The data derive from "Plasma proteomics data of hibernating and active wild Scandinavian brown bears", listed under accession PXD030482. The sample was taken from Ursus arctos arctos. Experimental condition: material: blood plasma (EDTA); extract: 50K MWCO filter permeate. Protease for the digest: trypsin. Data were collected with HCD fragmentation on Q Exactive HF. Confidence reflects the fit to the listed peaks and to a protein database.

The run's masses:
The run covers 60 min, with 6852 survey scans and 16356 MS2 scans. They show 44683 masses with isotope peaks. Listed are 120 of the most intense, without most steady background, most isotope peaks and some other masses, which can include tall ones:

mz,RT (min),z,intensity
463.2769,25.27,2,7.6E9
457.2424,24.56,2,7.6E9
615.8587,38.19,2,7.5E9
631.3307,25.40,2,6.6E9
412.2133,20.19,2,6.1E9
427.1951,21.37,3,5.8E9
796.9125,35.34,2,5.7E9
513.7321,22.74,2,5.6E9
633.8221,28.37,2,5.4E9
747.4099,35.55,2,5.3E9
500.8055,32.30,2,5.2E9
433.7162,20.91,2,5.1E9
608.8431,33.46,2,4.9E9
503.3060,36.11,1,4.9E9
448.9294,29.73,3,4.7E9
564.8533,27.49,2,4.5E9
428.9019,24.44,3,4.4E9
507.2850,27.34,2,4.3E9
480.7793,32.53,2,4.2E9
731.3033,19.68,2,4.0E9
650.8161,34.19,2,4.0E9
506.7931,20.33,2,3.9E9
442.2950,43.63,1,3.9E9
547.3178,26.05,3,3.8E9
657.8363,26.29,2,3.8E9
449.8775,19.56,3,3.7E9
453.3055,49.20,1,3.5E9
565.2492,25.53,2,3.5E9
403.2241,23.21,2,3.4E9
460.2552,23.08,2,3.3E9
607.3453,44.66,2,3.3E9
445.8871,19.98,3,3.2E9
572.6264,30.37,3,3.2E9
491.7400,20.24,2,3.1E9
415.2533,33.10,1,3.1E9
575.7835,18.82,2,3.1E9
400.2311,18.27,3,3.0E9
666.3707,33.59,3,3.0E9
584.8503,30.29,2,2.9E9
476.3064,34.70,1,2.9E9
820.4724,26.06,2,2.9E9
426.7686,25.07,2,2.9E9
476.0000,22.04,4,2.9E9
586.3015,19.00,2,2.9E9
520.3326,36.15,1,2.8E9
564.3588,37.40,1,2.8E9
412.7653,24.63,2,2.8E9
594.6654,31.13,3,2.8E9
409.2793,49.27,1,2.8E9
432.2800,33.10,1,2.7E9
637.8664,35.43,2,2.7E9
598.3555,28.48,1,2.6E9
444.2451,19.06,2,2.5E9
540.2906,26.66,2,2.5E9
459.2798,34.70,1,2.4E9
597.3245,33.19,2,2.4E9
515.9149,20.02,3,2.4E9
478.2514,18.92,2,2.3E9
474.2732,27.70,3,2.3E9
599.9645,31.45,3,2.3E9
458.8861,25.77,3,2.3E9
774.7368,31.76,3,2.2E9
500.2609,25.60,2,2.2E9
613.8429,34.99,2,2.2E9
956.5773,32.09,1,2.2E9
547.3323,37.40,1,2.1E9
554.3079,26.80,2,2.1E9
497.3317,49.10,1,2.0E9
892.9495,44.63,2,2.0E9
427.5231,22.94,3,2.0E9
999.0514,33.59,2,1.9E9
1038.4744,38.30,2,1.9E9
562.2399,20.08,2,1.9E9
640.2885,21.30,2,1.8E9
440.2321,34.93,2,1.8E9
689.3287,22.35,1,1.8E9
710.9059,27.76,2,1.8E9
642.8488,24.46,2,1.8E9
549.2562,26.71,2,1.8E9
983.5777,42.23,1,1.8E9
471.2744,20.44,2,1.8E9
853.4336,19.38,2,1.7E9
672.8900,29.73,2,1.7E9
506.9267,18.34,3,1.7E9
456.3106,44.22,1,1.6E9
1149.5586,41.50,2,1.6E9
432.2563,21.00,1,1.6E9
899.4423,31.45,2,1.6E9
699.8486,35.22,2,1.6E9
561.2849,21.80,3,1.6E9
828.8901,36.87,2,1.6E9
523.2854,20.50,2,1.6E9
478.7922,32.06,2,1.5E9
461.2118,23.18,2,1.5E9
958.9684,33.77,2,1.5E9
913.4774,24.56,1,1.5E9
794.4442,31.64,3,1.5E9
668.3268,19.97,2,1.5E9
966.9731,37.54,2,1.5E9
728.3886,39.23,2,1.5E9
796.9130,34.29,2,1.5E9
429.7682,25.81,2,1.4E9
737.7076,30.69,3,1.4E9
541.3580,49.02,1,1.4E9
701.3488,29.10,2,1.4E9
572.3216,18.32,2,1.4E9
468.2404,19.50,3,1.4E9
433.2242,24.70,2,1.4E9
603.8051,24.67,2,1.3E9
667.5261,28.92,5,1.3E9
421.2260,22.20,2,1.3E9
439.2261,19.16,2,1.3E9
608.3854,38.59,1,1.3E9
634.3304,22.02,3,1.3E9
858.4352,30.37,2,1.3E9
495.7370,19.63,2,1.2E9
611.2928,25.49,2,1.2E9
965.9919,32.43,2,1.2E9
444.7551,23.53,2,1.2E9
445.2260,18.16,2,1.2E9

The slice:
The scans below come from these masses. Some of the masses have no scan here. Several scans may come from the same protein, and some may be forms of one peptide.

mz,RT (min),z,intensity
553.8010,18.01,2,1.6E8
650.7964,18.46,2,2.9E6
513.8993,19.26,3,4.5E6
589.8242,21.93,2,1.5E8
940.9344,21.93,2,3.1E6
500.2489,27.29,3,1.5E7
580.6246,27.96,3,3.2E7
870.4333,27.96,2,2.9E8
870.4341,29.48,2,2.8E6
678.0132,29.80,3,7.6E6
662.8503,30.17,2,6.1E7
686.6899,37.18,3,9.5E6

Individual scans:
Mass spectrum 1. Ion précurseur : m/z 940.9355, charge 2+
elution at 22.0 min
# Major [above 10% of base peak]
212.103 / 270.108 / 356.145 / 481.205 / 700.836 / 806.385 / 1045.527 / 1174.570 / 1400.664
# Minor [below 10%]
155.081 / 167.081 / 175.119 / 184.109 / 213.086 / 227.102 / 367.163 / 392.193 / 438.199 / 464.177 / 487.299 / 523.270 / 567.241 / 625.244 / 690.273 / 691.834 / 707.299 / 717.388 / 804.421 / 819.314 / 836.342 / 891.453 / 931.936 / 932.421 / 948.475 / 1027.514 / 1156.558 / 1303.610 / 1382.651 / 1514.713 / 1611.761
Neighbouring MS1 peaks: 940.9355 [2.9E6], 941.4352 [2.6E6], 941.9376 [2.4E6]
Peak labels: 175.12 = y1 +R, 487.30 = y4 +AQI, 717.39 = y6 +TE, 804.42 = y7 +S, 891.45 = y8 +S, 948.48 = y9 +G, 1045.53 = y10 +P, 523.27 = y10++, 1174.57 = y11 +E, 1303.61 = y12 +E, 1400.66 = y13 +P, 700.84 = y13++, 1514.71 = y14 +N, 1611.76 = y15 +P, 806.39 = y15++, 155.08 = b2 +GP, 270.11 = b3 +D, 367.16 = b4 +P, 481.21 = b5 +N, 707.30 = b7 +PE, 836.34 = b8 +E, 1027.51 = y10-H2O, 1156.56 = y11-H2O, 1382.65 = y13-H2O, 691.83 = y13-H2O++, 464.18 = b5-NH3, 690.27 = b7-NH3, 819.31 = b8-NH3, 931.94 = prec-H2O++, 932.42 = prec-NH3++, 184.11 = internal-PN-CO, 212.10 = internal-PN, 213.09 = internal-PD, 227.10 = internal-PE, 356.15 = internal-PEE, 438.20 = internal-PNPE, 567.24 = internal-PNPEE
Peptide: GPDPNPEEPGSSTEAQIR - 0.99
Protein: Superoxide dismutase [Cu-Zn] (SOD3, A0A452R3E5, Ursus americanus)

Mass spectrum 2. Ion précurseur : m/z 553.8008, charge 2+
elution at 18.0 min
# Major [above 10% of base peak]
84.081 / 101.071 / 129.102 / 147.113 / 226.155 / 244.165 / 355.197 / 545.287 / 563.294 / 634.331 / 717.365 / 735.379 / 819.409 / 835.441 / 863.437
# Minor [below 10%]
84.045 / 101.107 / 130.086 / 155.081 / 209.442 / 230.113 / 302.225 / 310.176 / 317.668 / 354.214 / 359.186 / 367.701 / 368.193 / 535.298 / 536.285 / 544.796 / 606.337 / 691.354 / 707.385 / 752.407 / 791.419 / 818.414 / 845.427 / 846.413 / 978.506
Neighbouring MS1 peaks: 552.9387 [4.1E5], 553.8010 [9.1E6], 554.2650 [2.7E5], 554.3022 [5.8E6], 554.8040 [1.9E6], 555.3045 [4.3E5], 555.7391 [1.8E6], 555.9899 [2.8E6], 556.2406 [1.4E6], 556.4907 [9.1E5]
Peak labels: 147.11 = y1 +K, 244.17 = y2 +P, 563.29 = b5, 634.33 = b6 +A, 317.67 = b6++, 735.38 = b7 +T, 368.19 = b7++, 863.44 = b8 +Q, 129.10 = y1-H2O, 130.09 = y1-NH3, 226.16 = y2-H2O, 354.21 = y3-H2O, 355.20 = y3-NH3, 359.19 = b3-H2O, 717.37 = b7-H2O, 845.43 = b8-H2O, 846.41 = b8-NH3, 535.30 = a5, 606.34 = a6, 707.39 = a7, 835.44 = a8, 544.80 = prec-H2O++, 545.29 = prec-NH3++, 230.11 = internal-TQ, 84.05 = Q-NH3 immonium, 84.08 = K-NH3 immonium, 101.07 = Q immonium, 101.11 = K immonium
Peptide: RGYSVATQPK - 0.99
Protein: Pentraxin family member (APCS, A0A452RBJ4, Ursus americanus)

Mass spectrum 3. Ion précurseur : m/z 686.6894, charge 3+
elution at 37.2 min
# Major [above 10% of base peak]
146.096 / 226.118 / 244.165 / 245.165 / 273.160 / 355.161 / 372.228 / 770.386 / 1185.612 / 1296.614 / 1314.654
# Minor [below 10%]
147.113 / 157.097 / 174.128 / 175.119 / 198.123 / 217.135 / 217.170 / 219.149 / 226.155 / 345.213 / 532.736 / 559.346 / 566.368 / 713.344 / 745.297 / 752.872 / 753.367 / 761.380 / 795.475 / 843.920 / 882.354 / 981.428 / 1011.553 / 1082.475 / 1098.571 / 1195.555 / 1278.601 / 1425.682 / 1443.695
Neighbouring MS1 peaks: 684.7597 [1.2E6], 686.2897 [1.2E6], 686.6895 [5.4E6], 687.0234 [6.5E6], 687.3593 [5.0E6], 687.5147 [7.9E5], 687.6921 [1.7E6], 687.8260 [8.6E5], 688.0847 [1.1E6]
Peak labels: 147.11 = y1 +K, 244.17 = y2 +P, 345.21 = y3 +T, 559.35 = y5 +TL, 795.48 = y7 +HV, 1011.55 = y9 +TD, 1098.57 = y10 +S, 1185.61 = y11 +S, 1314.65 = y12 +E, 770.39 = y14++ +PQ, 843.92 = y15++ +F, 273.16 = b2 +(+26)-VF, 372.23 = b3 +V, 226.16 = y2-H2O, 1425.68 = y13-NH3, 713.34 = y13-NH3++, 761.38 = y14-H2O++, 245.17 = a2, 198.12 = internal-PQ-CO, 226.12 = internal-PQ, 355.16 = internal-PQE
Peptide: (+26)-VFVFPQESSTDHVTLTPK - 0.90
Protein: Pentraxin family member (APCS, A0A452RBJ4, Ursus americanus)

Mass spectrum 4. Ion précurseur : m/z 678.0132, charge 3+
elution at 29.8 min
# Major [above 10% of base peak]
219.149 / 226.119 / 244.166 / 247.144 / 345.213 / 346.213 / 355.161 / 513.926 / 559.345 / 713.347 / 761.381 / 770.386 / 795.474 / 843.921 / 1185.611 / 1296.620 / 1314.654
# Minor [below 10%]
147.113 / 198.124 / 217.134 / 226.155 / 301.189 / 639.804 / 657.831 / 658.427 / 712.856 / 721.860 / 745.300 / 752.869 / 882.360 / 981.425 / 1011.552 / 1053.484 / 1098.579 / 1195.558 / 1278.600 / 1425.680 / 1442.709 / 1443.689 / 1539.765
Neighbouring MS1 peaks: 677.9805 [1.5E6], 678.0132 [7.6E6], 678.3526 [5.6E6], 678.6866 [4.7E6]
Relative to scan 3, this peptide measures about 26.03 Da lighter. The peaks in common include that scan's y5, y7, y9, y10, y11, y12, y14++ and y15++.
Peak labels: 147.11 = y1 +K, 244.17 = y2 +P, 345.21 = y3 +T, 559.35 = y5 +TL, 795.47 = y7 +HV, 1011.55 = y9 +TD, 1098.58 = y10 +S, 1185.61 = y11 +S, 1314.65 = y12 +E, 657.83 = y12++, 1442.71 = y13 +Q, 721.86 = y13++, 1539.77 = y14 +P, 770.39 = y14++, 843.92 = y15++ +F, 247.14 = b2 +VF, 346.21 = b3 +V, 226.16 = y2-H2O, 1425.68 = y13-NH3, 712.86 = y13-H2O++, 713.35 = y13-NH3++, 761.38 = y14-H2O++, 219.15 = a2, 198.12 = internal-PQ-CO, 226.12 = internal-PQ, 355.16 = internal-PQE
Peptide: VFVFPQESSTDHVTLTPK - 0.90
Protein: Pentraxin family member (APCS, A0A452RBJ4, Ursus americanus)

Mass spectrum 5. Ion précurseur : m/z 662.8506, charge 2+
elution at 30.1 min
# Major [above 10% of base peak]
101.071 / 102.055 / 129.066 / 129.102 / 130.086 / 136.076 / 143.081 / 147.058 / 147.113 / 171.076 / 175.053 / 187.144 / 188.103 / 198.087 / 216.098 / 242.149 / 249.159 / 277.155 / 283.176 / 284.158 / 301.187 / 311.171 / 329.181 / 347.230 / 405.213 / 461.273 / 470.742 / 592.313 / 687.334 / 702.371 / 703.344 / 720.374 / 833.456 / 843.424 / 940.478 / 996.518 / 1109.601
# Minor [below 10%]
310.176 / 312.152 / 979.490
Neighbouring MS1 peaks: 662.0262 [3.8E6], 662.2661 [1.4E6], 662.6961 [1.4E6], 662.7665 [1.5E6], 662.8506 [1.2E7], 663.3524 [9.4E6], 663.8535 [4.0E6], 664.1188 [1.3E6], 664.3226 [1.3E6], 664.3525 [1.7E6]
Peak labels: 147.11 = y1 +K, 347.23 = y3 +SL, 461.27 = y4 +N, 592.31 = y5 +M, 720.37 = y6 +Q, 833.46 = y7 +L, 996.52 = y8 +Y, 1109.60 = y9 +L, 216.10 = b2 +NT, 329.18 = b3 +L, 129.10 = y1-H2O, 130.09 = y1-NH3, 703.34 = y6-NH3, 979.49 = y8-NH3, 198.09 = b2-H2O, 311.17 = b3-H2O, 312.15 = b3-NH3, 188.10 = a2, 301.19 = a3, 242.15 = internal-LQ, 249.16 = internal-LY-CO, 277.16 = internal-LY, 405.21 = internal-YLQ, 101.07 = Q immonium, 136.08 = Y immonium
Peptide: NTLYLQMNSLK - 0.99
Protein: Ig-like domain-containing protein (A0A452T3U3, Ursus maritimus)

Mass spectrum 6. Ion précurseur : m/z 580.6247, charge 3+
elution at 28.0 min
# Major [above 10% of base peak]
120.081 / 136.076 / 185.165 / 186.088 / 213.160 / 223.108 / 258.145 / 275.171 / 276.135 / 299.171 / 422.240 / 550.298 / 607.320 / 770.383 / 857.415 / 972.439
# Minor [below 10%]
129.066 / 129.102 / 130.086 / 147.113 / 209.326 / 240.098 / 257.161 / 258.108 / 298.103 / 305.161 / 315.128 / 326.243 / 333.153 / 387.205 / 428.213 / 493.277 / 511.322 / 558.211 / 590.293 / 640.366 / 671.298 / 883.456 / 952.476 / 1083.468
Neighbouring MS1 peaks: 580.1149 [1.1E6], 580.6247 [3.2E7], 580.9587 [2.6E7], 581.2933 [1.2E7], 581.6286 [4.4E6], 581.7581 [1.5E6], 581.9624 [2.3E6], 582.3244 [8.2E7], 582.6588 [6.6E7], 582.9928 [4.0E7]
Peak labels: 147.11 = y1 +K, 275.17 = y2 +Q, 422.24 = y3 +F, 493.28 = y4 +A, 550.30 = y5 +G, 607.32 = y6 +G, 770.38 = y7 +Y, 857.42 = y8 +S, 972.44 = y9 +D, 213.16 = b2 +IV, 326.24 = b3 +L, 511.32 = b5 +GQ, 640.37 = b6 +E, 883.46 = b8 +QD, 129.10 = y1-H2O, 130.09 = y1-NH3, 257.16 = y2-H2O, 258.15 = y2-NH3, 590.29 = y6-NH3, 1083.47 = y10-NH3, 952.48 = b9-H2O, 185.17 = a2, 129.07 = internal-GA, 186.09 = internal-GQ, 240.10 = internal-QE-H2O, 258.11 = internal-QE, 276.14 = internal-FQ, 299.17 = internal-LGQ, 315.13 = internal-GQE, 333.15 = internal-GGAF, 428.21 = internal-LGQE, 120.08 = F immonium, 136.08 = Y immonium
Peptide: IVLGQEQDSYGGAFQK - 0.99
Protein: Pentraxin family member (APCS, A0A452RBJ4, Ursus americanus)

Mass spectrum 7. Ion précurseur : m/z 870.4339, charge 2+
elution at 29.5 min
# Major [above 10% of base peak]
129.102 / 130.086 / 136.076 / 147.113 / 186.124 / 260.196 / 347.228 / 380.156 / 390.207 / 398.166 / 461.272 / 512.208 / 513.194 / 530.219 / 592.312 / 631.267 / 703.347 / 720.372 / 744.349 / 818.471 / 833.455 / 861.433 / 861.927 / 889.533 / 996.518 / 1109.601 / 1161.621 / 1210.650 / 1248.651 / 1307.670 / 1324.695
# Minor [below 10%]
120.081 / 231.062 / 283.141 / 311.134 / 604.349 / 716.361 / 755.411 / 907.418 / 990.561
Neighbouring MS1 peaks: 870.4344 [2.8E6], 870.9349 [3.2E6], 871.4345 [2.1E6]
Relative to scan 5, the neutral mass is about 415.17 Da heavier. Shared peaks include scan 5's y1, y3, y4, y5, y6, y7, y8 and y9. Moved by the same mass: scan 5's b2 to 631.27 (b6 here), b3 to 744.35 (b7 here).
Peak labels: 147.11 = y1 +K, 260.20 = y2 +L, 347.23 = y3 +S, 461.27 = y4 +N, 592.31 = y5 +M, 720.37 = y6 +Q, 833.46 = y7 +L, 996.52 = y8 +Y, 1109.60 = y9 +L, 1210.65 = y10 +T, 1324.70 = y11 +N, 755.41 = y13++ +GK, 231.06 = b2 +DN(deam), 530.22 = b5 +GKN, 631.27 = b6 +T, 744.35 = b7 +L, 907.42 = b8 +Y, 129.10 = y1-H2O, 130.09 = y1-NH3, 703.35 = y6-NH3, 1307.67 = y11-NH3, 398.17 = b4-H2O, 512.21 = b5-H2O, 513.19 = b5-NH3, 716.36 = a7, 861.43 = prec-H2O++, 861.93 = prec-NH3++, 186.12 = internal-GK, 136.08 = Y immonium
Peptide: DN(deam)GKNTLYLQMNSLK - 0.98
Protein: Ig-like domain-containing protein (A0A452T3U3, Ursus maritimus)

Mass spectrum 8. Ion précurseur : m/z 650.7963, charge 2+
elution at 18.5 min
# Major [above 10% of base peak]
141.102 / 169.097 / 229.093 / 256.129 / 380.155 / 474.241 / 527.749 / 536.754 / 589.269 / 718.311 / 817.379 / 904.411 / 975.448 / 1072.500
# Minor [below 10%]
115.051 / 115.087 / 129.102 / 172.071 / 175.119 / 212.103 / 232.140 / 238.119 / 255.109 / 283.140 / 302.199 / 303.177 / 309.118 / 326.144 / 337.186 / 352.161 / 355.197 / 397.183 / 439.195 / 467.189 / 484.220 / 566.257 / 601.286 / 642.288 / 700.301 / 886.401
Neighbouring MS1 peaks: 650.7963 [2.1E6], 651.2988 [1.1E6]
Peak labels: 175.12 = y1 +R, 232.14 = y2 +G, 303.18 = y3 +A, 474.24 = y5 +GN, 589.27 = y6 +N(deam), 718.31 = y7 +E, 817.38 = y8 +V, 904.41 = y9 +S, 975.45 = y10 +A, 1072.50 = y11 +P, 536.75 = y11++, 115.05 = b2 +GG, 229.09 = b3 +N, 326.14 = b4 +P, 397.18 = b5 +A, 484.22 = b6 +S, 700.30 = y7-H2O, 886.40 = y9-H2O, 527.75 = y11-H2O++, 309.12 = b4-NH3, 380.16 = b5-NH3, 467.19 = b6-NH3, 566.26 = b7-NH3, 642.29 = prec-NH3++, 141.10 = internal-PA-CO, 169.10 = internal-PA, 172.07 = internal-GN, 212.10 = internal-NP, 238.12 = internal-PAS-H2O, 256.13 = internal-PAS, 283.14 = internal-NPA, 355.20 = internal-PASV
Peptide: GGNPASVEN(deam)GNAGR - 0.99
Protein: Superoxide dismutase [Cu-Zn] (SOD3, A0A452R3E5, Ursus americanus)

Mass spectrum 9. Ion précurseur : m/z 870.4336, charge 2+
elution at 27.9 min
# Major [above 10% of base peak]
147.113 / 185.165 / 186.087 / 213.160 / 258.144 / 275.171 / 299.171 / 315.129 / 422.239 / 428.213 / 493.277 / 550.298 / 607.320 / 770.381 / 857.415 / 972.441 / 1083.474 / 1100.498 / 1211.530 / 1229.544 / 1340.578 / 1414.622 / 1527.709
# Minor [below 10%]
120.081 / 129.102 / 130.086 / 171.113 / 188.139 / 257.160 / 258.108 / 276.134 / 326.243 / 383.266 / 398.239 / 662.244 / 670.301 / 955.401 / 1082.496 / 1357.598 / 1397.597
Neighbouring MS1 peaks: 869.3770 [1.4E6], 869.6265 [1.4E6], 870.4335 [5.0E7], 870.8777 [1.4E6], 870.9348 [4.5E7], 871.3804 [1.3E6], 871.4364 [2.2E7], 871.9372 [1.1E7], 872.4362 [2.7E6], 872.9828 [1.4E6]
The same neutral mass as scan 6, in a different charge state and at about the same time. The peaks in common include that scan's y2, y3, y4, y5, y6, y7, y8 and y9.
Peak labels: 147.11 = y1 +K, 275.17 = y2 +Q, 422.24 = y3 +F, 493.28 = y4 +A, 550.30 = y5 +G, 607.32 = y6 +G, 770.38 = y7 +Y, 857.42 = y8 +S, 972.44 = y9 +D, 1100.50 = y10 +Q, 1229.54 = y11 +E, 1357.60 = y12 +Q, 1414.62 = y13 +G, 1527.71 = y14 +L, 213.16 = b2 +IV, 326.24 = b3 +L, 383.27 = b4 +G, 129.10 = y1-H2O, 130.09 = y1-NH3, 257.16 = y2-H2O, 258.14 = y2-NH3, 1082.50 = y10-H2O, 1083.47 = y10-NH3, 1211.53 = y11-H2O, 1340.58 = y12-NH3, 670.30 = y12-H2O++, 1397.60 = y13-NH3, 185.17 = a2, 171.11 = internal-LG, 186.09 = internal-GQ, 258.11 = internal-QE, 276.13 = internal-FQ, 299.17 = internal-LGQ, 315.13 = internal-GQE, 398.24 = internal-VLGQ, 428.21 = internal-LGQE, 120.08 = F immonium
Peptide: IVLGQEQDSYGGAFQK - 0.99
Protein: Pentraxin family member (APCS, A0A452RBJ4, Ursus americanus)

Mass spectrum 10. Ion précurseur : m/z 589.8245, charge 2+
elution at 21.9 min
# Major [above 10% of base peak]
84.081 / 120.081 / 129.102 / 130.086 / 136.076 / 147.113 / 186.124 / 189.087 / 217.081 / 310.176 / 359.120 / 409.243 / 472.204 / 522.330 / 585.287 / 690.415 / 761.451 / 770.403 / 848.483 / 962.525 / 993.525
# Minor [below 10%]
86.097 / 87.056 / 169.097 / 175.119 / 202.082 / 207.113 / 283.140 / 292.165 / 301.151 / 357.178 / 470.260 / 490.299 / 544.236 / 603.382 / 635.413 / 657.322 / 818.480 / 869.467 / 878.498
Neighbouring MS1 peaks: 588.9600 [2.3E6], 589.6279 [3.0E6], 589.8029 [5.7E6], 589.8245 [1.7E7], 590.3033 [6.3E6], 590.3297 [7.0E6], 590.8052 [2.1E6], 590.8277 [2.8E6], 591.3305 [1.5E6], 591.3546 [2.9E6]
Peak labels: 147.11 = y1 +K, 310.18 = y2 +Y, 409.24 = y3 +V, 522.33 = y4 +L, 635.41 = y5 +I, 878.50 = y7 +NE, 993.53 = y8 +D, 186.12 = b2 +GK, 301.15 = b3 +D, 544.24 = b5 +NE, 657.32 = b6 +I, 770.40 = b7 +L, 869.47 = b8 +V, 129.10 = y1-H2O, 130.09 = y1-NH3, 292.17 = y2-H2O, 169.10 = b2-NH3, 283.14 = b3-H2O, 357.18 = internal-NEI, 359.12 = internal-DNE, 470.26 = internal-NEIL, 472.20 = internal-DNEI, 84.08 = K-NH3 immonium, 86.10 = L/I immonium, 87.06 = N immonium, 136.08 = Y immonium
Peptide: GKDNEILVYK - 0.99
Protein: Pentraxin family member (APCS, A0A452RBJ4, Ursus americanus)

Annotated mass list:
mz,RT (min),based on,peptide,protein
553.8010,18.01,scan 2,RGYSVATQPK,APCS
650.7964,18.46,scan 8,GGNPASVEN(deam)GNAGR,SOD3
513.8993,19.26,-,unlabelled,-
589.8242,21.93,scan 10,GKDNEILVYK,APCS
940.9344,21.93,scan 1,GPDPNPEEPGSSTEAQIR,SOD3
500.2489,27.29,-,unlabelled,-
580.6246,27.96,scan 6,IVLGQEQDSYGGAFQK,APCS
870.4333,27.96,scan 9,IVLGQEQDSYGGAFQK,APCS
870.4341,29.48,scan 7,DN(deam)GKNTLYLQMNSLK,Ig-like domain-containing protein (A0A452T3U3)
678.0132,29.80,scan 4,VFVFPQESSTDHVTLTPK,APCS
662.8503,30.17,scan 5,NTLYLQMNSLK,Ig-like domain-containing protein (A0A452T3U3)
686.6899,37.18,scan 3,(+26)-VFVFPQESSTDHVTLTPK,APCS

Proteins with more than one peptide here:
- Scans 1 and 8: 2 peptides of Superoxide dismutase [Cu-Zn] (SOD3, A0A452R3E5, Ursus americanus). These scans cover residues 21-38 and 197-210 of its 247 residues.
- Scans 2, 3, 4, 6, 9 and 10: 4 peptides of Pentraxin family member (APCS, A0A452RBJ4, Ursus americanus). These scans cover residues 27-44, 75-84 and 140-165 of its 224 residues.
- Scans 5 and 7: 2 peptides of Ig-like domain-containing protein (A0A452T3U3, Ursus maritimus). These scans cover residues 73-87 of its 97 residues.